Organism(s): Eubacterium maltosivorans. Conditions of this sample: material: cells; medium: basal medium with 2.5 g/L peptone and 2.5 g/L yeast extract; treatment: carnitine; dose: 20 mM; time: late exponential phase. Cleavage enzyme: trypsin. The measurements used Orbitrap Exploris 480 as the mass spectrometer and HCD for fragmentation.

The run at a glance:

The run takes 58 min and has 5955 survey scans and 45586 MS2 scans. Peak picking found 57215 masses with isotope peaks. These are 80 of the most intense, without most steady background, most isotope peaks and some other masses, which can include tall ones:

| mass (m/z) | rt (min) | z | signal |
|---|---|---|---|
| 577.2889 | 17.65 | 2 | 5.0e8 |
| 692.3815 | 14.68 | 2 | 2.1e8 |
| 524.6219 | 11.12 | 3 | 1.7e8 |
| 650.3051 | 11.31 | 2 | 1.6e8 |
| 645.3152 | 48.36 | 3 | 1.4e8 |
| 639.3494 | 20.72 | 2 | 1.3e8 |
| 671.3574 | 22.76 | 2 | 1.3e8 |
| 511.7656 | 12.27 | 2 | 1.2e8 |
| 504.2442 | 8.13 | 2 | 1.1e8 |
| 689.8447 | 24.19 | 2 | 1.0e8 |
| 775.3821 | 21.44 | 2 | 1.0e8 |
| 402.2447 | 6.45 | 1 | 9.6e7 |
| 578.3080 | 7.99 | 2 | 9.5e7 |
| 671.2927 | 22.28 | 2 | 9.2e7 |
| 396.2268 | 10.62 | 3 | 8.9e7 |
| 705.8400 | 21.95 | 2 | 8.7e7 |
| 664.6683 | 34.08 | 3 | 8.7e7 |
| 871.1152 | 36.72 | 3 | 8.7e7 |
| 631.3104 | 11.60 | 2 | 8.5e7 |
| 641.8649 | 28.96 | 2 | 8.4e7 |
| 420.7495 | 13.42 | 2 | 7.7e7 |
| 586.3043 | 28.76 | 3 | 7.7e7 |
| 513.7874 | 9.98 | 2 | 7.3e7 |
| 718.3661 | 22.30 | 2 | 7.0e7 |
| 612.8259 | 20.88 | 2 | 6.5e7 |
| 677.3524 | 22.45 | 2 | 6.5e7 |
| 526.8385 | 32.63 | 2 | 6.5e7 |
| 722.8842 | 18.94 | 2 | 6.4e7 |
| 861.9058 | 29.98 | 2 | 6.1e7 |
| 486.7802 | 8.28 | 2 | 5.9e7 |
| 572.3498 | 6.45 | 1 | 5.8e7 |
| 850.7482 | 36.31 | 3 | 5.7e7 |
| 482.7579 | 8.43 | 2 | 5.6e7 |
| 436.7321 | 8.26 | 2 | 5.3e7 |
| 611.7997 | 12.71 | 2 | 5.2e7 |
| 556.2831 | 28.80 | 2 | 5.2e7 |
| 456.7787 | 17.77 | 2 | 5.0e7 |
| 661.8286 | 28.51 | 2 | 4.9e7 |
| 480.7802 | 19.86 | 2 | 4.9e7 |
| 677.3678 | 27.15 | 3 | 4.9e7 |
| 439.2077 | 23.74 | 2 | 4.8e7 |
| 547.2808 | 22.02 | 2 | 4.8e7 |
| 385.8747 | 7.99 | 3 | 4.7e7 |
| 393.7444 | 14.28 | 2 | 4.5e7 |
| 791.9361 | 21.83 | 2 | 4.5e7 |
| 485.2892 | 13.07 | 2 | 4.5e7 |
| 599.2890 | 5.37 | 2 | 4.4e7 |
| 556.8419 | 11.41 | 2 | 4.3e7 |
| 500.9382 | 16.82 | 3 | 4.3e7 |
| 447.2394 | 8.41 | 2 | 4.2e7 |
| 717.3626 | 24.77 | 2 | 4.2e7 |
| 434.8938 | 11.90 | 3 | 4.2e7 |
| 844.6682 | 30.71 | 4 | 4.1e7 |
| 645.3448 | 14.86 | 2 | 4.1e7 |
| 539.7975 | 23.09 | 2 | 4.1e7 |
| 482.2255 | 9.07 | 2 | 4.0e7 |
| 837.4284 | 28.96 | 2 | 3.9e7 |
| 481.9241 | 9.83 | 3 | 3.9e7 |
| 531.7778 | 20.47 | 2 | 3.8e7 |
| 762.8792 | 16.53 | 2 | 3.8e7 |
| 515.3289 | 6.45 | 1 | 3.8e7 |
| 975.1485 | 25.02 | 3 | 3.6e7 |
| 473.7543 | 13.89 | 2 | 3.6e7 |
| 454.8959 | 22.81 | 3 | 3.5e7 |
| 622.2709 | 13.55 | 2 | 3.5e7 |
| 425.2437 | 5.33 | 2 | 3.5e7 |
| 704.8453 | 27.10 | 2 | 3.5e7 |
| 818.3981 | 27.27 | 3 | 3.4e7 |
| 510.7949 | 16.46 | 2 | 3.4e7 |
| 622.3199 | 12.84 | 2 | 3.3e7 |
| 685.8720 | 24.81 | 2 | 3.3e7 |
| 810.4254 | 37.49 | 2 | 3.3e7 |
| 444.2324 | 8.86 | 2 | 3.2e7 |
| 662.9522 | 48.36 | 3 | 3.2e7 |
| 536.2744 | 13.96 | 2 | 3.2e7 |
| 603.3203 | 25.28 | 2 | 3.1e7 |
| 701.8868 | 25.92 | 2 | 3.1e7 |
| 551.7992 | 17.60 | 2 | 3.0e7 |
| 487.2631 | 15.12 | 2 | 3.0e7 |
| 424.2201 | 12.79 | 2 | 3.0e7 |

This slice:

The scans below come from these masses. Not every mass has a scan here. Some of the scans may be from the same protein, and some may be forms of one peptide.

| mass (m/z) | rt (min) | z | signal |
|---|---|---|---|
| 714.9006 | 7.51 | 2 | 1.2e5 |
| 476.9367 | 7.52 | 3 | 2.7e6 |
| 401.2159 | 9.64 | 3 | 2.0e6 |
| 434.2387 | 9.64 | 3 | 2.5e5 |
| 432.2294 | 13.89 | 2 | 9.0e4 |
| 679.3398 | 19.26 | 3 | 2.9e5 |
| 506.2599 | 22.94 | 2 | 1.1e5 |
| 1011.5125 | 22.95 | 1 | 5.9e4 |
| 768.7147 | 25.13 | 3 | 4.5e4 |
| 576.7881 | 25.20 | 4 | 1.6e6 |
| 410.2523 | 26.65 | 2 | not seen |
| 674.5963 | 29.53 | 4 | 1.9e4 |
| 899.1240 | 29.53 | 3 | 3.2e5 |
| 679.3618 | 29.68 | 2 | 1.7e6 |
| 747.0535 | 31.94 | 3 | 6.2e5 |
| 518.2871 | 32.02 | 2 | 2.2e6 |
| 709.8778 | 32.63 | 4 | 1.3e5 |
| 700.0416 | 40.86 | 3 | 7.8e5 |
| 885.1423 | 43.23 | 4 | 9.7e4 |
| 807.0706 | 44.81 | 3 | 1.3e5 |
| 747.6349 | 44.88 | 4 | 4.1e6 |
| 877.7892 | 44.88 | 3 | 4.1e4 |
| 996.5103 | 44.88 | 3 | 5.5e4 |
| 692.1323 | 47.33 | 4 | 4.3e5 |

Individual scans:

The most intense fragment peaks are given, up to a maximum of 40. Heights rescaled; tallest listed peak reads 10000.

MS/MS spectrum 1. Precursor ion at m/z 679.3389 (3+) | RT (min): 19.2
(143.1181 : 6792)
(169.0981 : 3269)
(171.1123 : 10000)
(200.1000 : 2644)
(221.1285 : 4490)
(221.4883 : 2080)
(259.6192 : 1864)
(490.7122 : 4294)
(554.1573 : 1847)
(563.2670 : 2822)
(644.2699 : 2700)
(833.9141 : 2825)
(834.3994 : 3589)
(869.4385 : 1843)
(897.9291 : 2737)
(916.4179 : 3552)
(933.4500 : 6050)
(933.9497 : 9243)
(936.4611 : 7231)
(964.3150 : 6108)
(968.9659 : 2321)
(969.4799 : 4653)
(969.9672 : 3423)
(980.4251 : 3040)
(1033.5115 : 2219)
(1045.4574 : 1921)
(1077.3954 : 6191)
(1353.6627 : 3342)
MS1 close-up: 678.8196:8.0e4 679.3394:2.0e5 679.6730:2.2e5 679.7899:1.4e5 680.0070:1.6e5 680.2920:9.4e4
Fragment ions: none made
Putative peptide: unassigned

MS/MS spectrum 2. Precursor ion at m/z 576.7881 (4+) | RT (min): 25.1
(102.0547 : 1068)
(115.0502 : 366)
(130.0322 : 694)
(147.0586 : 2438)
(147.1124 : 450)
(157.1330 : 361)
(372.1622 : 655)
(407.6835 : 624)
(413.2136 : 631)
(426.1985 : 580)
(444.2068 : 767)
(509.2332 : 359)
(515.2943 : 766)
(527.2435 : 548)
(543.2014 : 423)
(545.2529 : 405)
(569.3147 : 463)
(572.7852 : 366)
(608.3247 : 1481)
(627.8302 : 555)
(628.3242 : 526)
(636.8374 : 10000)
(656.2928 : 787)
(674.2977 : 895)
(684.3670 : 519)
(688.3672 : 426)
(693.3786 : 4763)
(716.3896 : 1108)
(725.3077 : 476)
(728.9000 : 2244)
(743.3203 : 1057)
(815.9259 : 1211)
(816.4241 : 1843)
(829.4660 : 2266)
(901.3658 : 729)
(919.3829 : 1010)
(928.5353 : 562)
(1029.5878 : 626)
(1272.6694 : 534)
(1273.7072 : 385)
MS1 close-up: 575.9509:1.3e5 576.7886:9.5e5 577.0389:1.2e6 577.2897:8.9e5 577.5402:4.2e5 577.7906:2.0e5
Fragment ions: [(102.05, "immonium E"), (115.05, "int. GG"), (147.11, "y1"), (413.21, "y3"), (426.20, "b5-H2O"), (444.21, "b5"), (515.29, "y8++"), (527.24, "b6-H2O"), (545.25, "b6"), (569.31, "y4"), (608.32, "y10++"), (627.83, "y11-H2O++"), (628.32, "y11-NH3++"), (636.84, "y11++"), (656.29, "b7-H2O"), (674.30, "b7"), (693.38, "y12++"), (716.39, "y5"), (728.90, "y13++"), (815.93, "y14++"), (816.42, "y14++ iso1"), (829.47, "y6"), (901.37, "b9-H2O"), (919.38, "b9"), (928.54, "y7"), (1029.59, "y8"), (1272.67, "y11")]
Putative peptide: IGTGDTEC(+71.04)ALGGETVLFRHEK (90%)
Protein: Acetyl-CoA synthase subunit gamma (CPZ25_018695, A0A4V1GMH0)

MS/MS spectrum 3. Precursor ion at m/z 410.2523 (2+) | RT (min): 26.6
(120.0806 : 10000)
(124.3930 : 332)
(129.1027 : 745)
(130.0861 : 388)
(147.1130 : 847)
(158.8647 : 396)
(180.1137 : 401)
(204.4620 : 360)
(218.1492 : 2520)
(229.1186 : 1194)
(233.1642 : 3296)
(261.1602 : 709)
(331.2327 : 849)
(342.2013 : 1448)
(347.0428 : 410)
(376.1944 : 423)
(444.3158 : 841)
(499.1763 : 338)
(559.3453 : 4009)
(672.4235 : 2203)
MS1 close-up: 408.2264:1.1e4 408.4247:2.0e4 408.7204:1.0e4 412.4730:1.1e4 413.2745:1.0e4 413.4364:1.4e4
Fragment ions: [(120.08, "immonium F"), (129.10, "y1-H2O"), (130.09, "y1-NH3"), (147.11, "y1"), (218.15, "y2"), (229.12, "int. LD"), (233.16, "a2"), (261.16, "b2"), (331.23, "y3"), (342.20, "int. LDL"), (444.32, "y4"), (559.35, "y5"), (672.42, "y6")]
Putative peptide: FLDLIAK (99%)
Protein: Acetyl-CoA synthase subunit gamma (CPZ25_018695, A0A4V1GMH0)

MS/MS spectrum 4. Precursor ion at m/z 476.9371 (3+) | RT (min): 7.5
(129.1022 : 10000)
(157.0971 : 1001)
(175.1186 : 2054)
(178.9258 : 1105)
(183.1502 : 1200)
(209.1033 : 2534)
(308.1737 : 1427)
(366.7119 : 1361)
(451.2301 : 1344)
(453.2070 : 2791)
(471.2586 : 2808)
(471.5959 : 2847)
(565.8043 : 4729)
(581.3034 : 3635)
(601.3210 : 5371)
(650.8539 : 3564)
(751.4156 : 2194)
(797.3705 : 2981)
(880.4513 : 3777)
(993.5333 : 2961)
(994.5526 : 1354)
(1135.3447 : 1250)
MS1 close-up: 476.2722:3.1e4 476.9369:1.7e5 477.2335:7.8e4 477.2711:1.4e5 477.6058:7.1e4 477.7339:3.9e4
Fragment ions: [(175.12, "y1"), (209.10, "int. AH"), (308.17, "int. VAH"), (451.23, "int. AHLE"), (453.21, "y3"), (471.26, "precursor-NH3+++"), (471.60, "precursor-NH3+++ iso1"), (565.80, "y9++"), (581.30, "y4"), (601.32, "y10++"), (650.85, "y11++"), (751.42, "y6"), (880.45, "y7"), (993.53, "y8")]
Putative peptide: KVAHLEAVKYDR (99%)
Protein: Acetyl-CoA synthase subunit gamma (CPZ25_018695, A0A4V1GMH0)

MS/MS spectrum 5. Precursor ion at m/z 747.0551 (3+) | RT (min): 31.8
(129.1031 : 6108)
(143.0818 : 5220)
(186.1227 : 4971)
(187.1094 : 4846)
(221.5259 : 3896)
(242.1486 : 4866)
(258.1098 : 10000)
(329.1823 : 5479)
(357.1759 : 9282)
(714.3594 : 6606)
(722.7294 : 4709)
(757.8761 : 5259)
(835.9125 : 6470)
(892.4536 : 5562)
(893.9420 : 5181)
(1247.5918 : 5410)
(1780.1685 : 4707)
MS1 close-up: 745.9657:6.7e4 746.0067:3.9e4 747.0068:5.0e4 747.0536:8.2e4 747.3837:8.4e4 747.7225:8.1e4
Fragment ions: [(129.10, "y1-H2O"), (143.08, "b2"), (187.11, "int. VS"), (258.11, "b3"), (329.18, "a4"), (357.18, "b4"), (714.36, "y13++"), (757.88, "y14++"), (835.91, "y16++"), (892.45, "y17++")]
Putative peptide: AADVVLGVSAGSIEELHDTVEK (90%)
Protein: Acetyl-CoA synthase subunit gamma (CPZ25_018695, A0A4V1GMH0)

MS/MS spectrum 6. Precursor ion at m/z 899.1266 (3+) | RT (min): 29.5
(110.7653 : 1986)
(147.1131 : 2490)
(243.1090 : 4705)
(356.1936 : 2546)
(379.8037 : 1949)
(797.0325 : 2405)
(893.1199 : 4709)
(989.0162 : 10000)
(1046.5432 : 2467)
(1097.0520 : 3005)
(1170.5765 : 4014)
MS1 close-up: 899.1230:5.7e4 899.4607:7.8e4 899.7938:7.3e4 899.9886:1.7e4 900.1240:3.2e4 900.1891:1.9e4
Fragment ions: [(147.11, "y1"), (243.11, "b2"), (356.19, "b3"), (893.12, "precursor-H2O+++"), (989.02, "y16++"), (1097.05, "y18++")]
Putative peptide: QNIFTDPQKPMRVEPTIYEFNK (90%)
Protein: Acetyl-CoA synthase subunit gamma (CPZ25_018695, A0A4V1GMH0)

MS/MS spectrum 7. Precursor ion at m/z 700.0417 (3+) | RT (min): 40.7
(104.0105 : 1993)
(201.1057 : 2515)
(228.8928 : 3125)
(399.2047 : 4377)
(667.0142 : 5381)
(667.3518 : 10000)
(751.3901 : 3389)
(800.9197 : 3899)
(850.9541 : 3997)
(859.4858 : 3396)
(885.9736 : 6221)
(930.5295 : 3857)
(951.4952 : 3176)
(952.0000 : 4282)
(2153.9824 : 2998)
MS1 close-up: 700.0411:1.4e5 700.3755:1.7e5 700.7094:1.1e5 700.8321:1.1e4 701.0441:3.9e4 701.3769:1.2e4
Fragment ions: [(399.20, "b4"), (667.01, "y19+++"), (667.35, "y19+++ iso1"), (751.39, "y14++"), (800.92, "y15++"), (859.49, "y8"), (885.97, "y17++"), (930.53, "y9"), (951.50, "y18++"), (952.00, "y18++ iso1")]
Putative peptide: VPMAVVEDVEVAKEAAEAIK (90%)
Protein: Acetyl-CoA synthase subunit gamma (CPZ25_018695, A0A4V1GMH0)

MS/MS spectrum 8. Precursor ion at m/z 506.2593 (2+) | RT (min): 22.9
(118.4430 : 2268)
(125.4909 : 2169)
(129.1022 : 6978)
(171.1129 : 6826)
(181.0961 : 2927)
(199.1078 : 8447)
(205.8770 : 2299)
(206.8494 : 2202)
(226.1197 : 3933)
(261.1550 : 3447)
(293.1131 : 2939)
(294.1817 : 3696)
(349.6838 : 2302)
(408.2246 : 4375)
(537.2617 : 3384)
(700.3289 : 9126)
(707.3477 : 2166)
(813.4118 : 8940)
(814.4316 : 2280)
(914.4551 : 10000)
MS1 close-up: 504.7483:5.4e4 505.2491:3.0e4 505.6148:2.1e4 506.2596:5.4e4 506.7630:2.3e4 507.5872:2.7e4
Fragment ions: [(129.10, "y1-H2O"), (171.11, "a2"), (181.10, "b2-H2O"), (199.11, "b2"), (261.16, "y2"), (293.11, "int. YE"), (294.18, "b3-H2O"), (408.22, "y3"), (537.26, "y4"), (700.33, "y5"), (813.41, "y6"), (914.46, "y7")]
Putative peptide: PTIYEFNK (99%)
Protein: Acetyl-CoA synthase subunit gamma (CPZ25_018695, A0A4V1GMH0)

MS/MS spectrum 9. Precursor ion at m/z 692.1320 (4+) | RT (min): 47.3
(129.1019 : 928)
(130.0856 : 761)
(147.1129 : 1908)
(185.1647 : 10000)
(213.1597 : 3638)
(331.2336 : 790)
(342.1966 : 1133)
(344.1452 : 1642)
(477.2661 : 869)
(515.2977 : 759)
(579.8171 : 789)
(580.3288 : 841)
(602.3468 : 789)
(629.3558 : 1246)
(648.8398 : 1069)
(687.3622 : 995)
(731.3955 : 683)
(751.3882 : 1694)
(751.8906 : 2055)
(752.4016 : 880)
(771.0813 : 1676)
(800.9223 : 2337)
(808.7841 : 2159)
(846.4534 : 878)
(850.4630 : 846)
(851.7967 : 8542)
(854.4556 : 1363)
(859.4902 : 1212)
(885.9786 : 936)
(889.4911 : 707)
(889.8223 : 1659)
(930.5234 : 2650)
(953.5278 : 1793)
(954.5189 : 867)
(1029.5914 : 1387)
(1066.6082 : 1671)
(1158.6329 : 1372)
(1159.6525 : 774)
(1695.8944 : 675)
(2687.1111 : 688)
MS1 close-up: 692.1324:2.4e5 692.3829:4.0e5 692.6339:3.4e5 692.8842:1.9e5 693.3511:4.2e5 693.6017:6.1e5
Relative to scan 7, the neutral mass is about 667.40 Da heavier. The peaks in common include scan 7's y8, y9, y14++, y15++ and y17++. Shifted by that mass, divided by the ion's charge: scan 7's b4 to 1066.61 (b10 here), y19+++ to 889.49 (y25+++ here).
Fragment ions: [(129.10, "y1-H2O"), (130.09, "y1-NH3"), (147.11, "y1"), (185.16, "a2"), (213.16, "b2"), (331.23, "y3"), (342.20, "b3"), (344.15, "int. VED"), (515.30, "y10++"), (579.82, "y11++"), (602.35, "y6"), (629.36, "y12++"), (731.40, "y7"), (751.39, "y14++"), (751.89, "y14++ iso1"), (771.08, "y22+++"), (800.92, "y15++"), (808.78, "y23+++"), (850.46, "y16++"), (851.80, "y24+++"), (859.49, "y8"), (885.98, "y17++"), (889.49, "y25+++"), (889.82, "y25+++ iso1"), (930.52, "y9"), (1029.59, "y10"), (1066.61, "b10"), (1158.63, "y11")]
Putative peptide: VIELGRVPMAVVEDVEVAKEAAEAIK (99%)
Protein: Acetyl-CoA synthase subunit gamma (CPZ25_018695, A0A4V1GMH0)

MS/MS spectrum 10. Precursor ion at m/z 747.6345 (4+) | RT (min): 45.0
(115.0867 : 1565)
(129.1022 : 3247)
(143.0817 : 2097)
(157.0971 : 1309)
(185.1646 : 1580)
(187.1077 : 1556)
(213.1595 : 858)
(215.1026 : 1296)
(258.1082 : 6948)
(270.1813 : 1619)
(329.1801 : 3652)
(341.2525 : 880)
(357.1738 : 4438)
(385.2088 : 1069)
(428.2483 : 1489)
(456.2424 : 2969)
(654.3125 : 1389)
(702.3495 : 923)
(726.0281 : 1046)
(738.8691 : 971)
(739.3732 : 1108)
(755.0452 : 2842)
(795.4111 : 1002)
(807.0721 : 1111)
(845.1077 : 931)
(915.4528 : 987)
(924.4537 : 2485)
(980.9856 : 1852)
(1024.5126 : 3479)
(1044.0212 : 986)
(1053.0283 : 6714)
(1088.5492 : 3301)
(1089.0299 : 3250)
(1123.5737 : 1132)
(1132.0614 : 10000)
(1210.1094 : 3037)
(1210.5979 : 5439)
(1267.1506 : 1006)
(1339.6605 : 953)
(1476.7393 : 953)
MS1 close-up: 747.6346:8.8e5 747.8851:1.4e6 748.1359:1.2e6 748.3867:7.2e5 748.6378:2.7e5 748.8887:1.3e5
Relative to scan 5, the neutral mass is about 748.37 Da heavier. Shared peaks include that scan's b2, b3 and b4. Shifted by that mass, divided by the ion's charge: scan 5's y13++ to 1088.55 (y20++ here), y14++ to 1132.06 (y21++ here), y16++ to 1210.11 (y23++ here).
Fragment ions: [(115.09, "a2"), (129.10, "y1-H2O"), (143.08, "b2"), (157.10, "int. GV"), (185.16, "int. VL-CO"), (187.11, "int. VS"), (213.16, "int. VL"), (215.10, "int. DV"), (258.11, "b3"), (270.18, "int. VLG"), (329.18, "a4"), (357.17, "b4"), (385.21, "int. ADVV"), (428.25, "a5"), (456.24, "b5"), (654.31, "y6"), (702.35, "y19+++"), (726.03, "y20+++"), (738.87, "y13++"), (739.37, "y13++ iso1"), (755.05, "y21+++"), (795.41, "y14++"), (807.07, "y23+++"), (915.45, "y16-H2O++"), (924.45, "y16++"), (980.99, "y17++"), (1024.51, "y9"), (1044.02, "y19-H2O++"), (1053.03, "y19++"), (1088.55, "y20++"), (1132.06, "y21++"), (1210.11, "y23++"), (1339.66, "y12"), (1476.74, "y13")]
Putative peptide: AADVVLGVSAGSIEELHDTVEKIEASGYK (99%)
Protein: Acetyl-CoA synthase subunit gamma (CPZ25_018695, A0A4V1GMH0)

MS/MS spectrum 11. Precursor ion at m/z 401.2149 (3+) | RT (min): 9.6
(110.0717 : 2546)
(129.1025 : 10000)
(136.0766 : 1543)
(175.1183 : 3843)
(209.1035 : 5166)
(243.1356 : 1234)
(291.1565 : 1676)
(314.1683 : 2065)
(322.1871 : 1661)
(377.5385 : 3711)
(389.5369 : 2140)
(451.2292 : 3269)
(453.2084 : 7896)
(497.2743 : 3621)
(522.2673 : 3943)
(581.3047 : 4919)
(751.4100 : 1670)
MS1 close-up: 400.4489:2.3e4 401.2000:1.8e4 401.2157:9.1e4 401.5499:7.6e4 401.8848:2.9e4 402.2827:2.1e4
Relative to scan 4, this peptide measures about 227.17 Da lighter. Recurring here: scan 4's y1, y3, y4 and y6.
Fragment ions: [(110.07, "immonium H"), (136.08, "immonium Y"), (175.12, "y1"), (209.10, "b2"), (243.14, "int. LE"), (291.16, "y4++"), (314.17, "int. LEA"), (322.19, "b3"), (377.54, "y9+++"), (451.23, "b4"), (453.21, "y3"), (497.27, "y8++"), (522.27, "b5"), (581.30, "y4"), (751.41, "y6")]
Putative peptide: AHLEAVKYDR (99%)
Protein: Acetyl-CoA synthase subunit gamma (CPZ25_018695, A0A4V1GMH0)

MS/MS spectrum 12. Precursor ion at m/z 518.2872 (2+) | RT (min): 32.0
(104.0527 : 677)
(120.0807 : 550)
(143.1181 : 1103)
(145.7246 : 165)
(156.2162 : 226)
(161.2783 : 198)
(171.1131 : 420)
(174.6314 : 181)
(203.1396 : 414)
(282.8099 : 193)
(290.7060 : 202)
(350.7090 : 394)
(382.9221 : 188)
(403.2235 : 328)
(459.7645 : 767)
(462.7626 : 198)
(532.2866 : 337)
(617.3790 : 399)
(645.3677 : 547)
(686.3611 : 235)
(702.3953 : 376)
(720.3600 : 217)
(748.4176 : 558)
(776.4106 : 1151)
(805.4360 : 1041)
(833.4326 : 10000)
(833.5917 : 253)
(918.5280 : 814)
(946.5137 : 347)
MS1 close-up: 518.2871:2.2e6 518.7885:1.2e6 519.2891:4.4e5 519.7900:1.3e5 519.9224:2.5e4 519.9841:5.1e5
Fragment ions: [(104.05, "immonium M"), (120.08, "immonium F"), (143.12, "int. GI-CO"), (171.11, "int. GI"), (203.14, "y2"), (532.29, "b4"), (617.38, "a5"), (645.37, "b5"), (748.42, "a6"), (776.41, "b6"), (805.44, "a7"), (833.43, "b7"), (946.51, "b8")]
Putative peptide: FLRDLMGIA (99%)
Protein: Acetyl-CoA synthase subunit gamma (CPZ25_018695, A0A4V1GMH0)

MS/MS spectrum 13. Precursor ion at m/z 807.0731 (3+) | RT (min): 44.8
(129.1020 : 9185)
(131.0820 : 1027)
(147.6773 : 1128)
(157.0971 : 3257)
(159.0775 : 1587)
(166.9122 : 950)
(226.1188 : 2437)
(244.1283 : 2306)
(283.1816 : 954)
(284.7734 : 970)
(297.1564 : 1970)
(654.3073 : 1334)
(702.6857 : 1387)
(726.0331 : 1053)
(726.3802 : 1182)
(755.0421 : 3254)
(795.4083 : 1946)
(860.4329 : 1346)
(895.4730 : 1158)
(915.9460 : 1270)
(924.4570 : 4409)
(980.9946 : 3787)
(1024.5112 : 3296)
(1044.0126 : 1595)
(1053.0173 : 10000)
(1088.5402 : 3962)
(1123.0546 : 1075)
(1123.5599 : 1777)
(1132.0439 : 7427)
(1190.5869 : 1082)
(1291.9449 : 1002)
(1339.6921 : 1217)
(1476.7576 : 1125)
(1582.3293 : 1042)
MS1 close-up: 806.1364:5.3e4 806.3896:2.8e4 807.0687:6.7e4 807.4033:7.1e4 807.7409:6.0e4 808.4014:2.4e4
Compared with scan 10, the neutral mass is about 568.31 Da lighter. Shared peaks include that scan's y14++, y16++, y17++, y19++, y20++, y20+++, y21++ and y21+++.
Fragment ions: [(129.10, "a2"), (131.08, "int. SA-CO"), (157.10, "b2"), (159.08, "int. SA"), (226.12, "b3-H2O"), (244.13, "b3"), (297.16, "b4-H2O"), (654.31, "y6"), (726.03, "y20+++"), (755.04, "y21+++"), (795.41, "y14++"), (895.47, "y8"), (915.95, "y16-NH3++"), (924.46, "y16++"), (980.99, "y17++"), (1024.51, "y9"), (1044.01, "y19-H2O++"), (1053.02, "y19++"), (1088.54, "y20++"), (1123.05, "y21-H2O++"), (1123.56, "y21-NH3++"), (1132.04, "y21++"), (1339.69, "y12")]
Putative peptide: GVSAGSIEELHDTVEKIEASGYK (99%)
Protein: Acetyl-CoA synthase subunit gamma (CPZ25_018695, A0A4V1GMH0)

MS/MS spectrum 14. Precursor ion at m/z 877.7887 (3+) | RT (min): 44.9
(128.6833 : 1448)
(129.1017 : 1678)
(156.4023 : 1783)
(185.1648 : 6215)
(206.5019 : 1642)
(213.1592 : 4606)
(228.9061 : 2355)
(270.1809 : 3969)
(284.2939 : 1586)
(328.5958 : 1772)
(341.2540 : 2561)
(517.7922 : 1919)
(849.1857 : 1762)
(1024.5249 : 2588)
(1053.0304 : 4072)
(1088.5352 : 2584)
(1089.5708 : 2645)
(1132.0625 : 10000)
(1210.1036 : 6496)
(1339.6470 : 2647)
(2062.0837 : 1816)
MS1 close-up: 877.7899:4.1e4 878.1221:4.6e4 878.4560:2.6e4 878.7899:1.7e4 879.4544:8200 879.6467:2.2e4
Against scan 13, this peptide measures about 212.15 Da heavier. Shared peaks include that scan's y9, y19++, y20++ and y21++.
Fragment ions: [(129.10, "y1-H2O"), (185.16, "a2"), (213.16, "b2"), (270.18, "b3"), (1024.52, "y9"), (1053.03, "y19++"), (1088.54, "y20++"), (1089.57, "b21++"), (1132.06, "y21++"), (1210.10, "y23++")]
Putative peptide: VLGVSAGSIEELHDTVEKIEASGYK (90%)
Protein: Acetyl-CoA synthase subunit gamma (CPZ25_018695, A0A4V1GMH0)

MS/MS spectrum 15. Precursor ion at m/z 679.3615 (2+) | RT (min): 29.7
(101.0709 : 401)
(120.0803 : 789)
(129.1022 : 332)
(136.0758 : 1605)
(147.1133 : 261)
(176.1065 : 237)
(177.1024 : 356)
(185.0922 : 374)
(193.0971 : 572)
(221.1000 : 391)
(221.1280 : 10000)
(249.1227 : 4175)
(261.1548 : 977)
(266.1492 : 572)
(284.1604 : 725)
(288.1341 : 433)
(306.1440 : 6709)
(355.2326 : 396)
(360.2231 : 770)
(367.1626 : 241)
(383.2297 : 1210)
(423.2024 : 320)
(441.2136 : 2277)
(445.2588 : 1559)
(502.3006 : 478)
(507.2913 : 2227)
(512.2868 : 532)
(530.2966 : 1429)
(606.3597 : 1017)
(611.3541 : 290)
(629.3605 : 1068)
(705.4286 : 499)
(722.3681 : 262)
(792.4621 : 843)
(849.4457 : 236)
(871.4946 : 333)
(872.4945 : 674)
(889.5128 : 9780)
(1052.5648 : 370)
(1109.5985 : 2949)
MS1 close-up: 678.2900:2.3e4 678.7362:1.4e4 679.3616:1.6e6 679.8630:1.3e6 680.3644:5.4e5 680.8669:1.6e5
Fragment ions: [(120.08, "immonium F"), (129.10, "y1-H2O"), (136.08, "immonium Y"), (147.11, "y1"), (185.09, "int. PS"), (221.13, "a2"), (249.12, "b2"), (261.15, "y2"), (266.15, "int. PSV-H2O"), (284.16, "int. PSV"), (288.13, "b3-H2O"), (306.14, "b3"), (360.22, "y3"), (383.23, "int. PSVV"), (445.26, "y8++"), (507.29, "y4"), (530.30, "int. PSVVF"), (606.36, "y5"), (629.36, "int. PSVVFV"), (705.43, "y6"), (792.46, "y7"), (871.49, "y8-H2O"), (889.51, "y8"), (1109.60, "y10")]
Putative peptide: TFGYPSVVFVNK (99%)
Protein: Acetyl-CoA synthase subunit gamma (CPZ25_018695, A0A4V1GMH0)

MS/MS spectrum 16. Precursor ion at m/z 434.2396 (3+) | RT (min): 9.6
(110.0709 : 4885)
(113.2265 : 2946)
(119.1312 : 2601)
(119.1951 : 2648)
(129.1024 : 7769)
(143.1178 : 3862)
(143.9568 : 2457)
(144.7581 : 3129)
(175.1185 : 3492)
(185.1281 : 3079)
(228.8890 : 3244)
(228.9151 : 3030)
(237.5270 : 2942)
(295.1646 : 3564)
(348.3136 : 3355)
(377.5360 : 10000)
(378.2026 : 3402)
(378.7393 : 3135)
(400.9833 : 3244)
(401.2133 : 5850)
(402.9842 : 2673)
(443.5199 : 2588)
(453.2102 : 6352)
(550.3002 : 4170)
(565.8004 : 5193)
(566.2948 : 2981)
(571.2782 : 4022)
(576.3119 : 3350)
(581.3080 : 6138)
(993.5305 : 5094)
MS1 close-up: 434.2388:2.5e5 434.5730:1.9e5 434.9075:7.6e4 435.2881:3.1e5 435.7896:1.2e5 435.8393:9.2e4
Relative to scan 11, this peptide measures about 99.07 Da heavier. The two peak together, so the shorter may have broken off the longer in the ion source. Recurring here: that scan's y1, y3, y4 and y9+++. Moved by the same mass: that scan's b4 to 550.30 (b5 here).
Fragment ions: [(110.07, "immonium H"), (143.12, "a2"), (175.12, "y1"), (377.54, "y9+++"), (401.21, "y10+++"), (453.21, "y3"), (550.30, "b5"), (565.80, "y9++"), (581.31, "y4"), (993.53, "y8")]
Putative peptide: VAHLEAVKYDR (90%)
Protein: Acetyl-CoA synthase subunit gamma (CPZ25_018695, A0A4V1GMH0)

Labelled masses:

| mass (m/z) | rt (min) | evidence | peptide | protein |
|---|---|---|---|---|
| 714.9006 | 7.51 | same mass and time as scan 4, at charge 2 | KVAHLEAVKYDR | Acetyl-CoA synthase subunit gamma (A0A4V1GMH0) |
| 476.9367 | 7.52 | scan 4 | KVAHLEAVKYDR | Acetyl-CoA synthase subunit gamma (A0A4V1GMH0) |
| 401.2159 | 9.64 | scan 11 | AHLEAVKYDR | Acetyl-CoA synthase subunit gamma (A0A4V1GMH0) |
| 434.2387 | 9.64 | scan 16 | VAHLEAVKYDR | Acetyl-CoA synthase subunit gamma (A0A4V1GMH0) |
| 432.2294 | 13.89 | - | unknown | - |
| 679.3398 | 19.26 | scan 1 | unknown | - |
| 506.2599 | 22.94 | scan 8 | PTIYEFNK | Acetyl-CoA synthase subunit gamma (A0A4V1GMH0) |
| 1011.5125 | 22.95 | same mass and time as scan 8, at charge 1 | PTIYEFNK | Acetyl-CoA synthase subunit gamma (A0A4V1GMH0) |
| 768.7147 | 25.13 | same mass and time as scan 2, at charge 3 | IGTGDTEC(+71.04)ALGGETVLFRHEK | Acetyl-CoA synthase subunit gamma (A0A4V1GMH0) |
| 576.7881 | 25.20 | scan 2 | IGTGDTEC(+71.04)ALGGETVLFRHEK | Acetyl-CoA synthase subunit gamma (A0A4V1GMH0) |
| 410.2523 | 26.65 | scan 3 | FLDLIAK | Acetyl-CoA synthase subunit gamma (A0A4V1GMH0) |
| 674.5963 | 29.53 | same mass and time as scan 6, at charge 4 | QNIFTDPQKPMRVEPTIYEFNK | Acetyl-CoA synthase subunit gamma (A0A4V1GMH0) |
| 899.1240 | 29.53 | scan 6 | QNIFTDPQKPMRVEPTIYEFNK | Acetyl-CoA synthase subunit gamma (A0A4V1GMH0) |
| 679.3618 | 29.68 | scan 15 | TFGYPSVVFVNK | Acetyl-CoA synthase subunit gamma (A0A4V1GMH0) |
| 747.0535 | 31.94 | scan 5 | AADVVLGVSAGSIEELHDTVEK | Acetyl-CoA synthase subunit gamma (A0A4V1GMH0) |
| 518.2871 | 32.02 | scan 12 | FLRDLMGIA | Acetyl-CoA synthase subunit gamma (A0A4V1GMH0) |
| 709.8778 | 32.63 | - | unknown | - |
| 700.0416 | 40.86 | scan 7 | VPMAVVEDVEVAKEAAEAIK | Acetyl-CoA synthase subunit gamma (A0A4V1GMH0) |
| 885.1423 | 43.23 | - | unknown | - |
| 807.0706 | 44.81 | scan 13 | GVSAGSIEELHDTVEKIEASGYK | Acetyl-CoA synthase subunit gamma (A0A4V1GMH0) |
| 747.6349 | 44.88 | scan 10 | AADVVLGVSAGSIEELHDTVEKIEASGYK | Acetyl-CoA synthase subunit gamma (A0A4V1GMH0) |
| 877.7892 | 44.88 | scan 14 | VLGVSAGSIEELHDTVEKIEASGYK | Acetyl-CoA synthase subunit gamma (A0A4V1GMH0) |
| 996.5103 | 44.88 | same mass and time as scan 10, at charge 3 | AADVVLGVSAGSIEELHDTVEKIEASGYK | Acetyl-CoA synthase subunit gamma (A0A4V1GMH0) |
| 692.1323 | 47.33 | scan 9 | VIELGRVPMAVVEDVEVAKEAAEAIK | Acetyl-CoA synthase subunit gamma (A0A4V1GMH0) |

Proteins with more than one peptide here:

- Scans 2, 3, 4, 5, 6, 7, 8, 9, 10, 11, 12, 13, 14, 15 and 16: 15 peptides of Acetyl-CoA synthase subunit gamma (CPZ25_018695, A0A4V1GMH0). These scans cover residues 66-86, 110-121, 142-174, 197-225, 257-268, 309-330 and 440-448 of its 448 residues.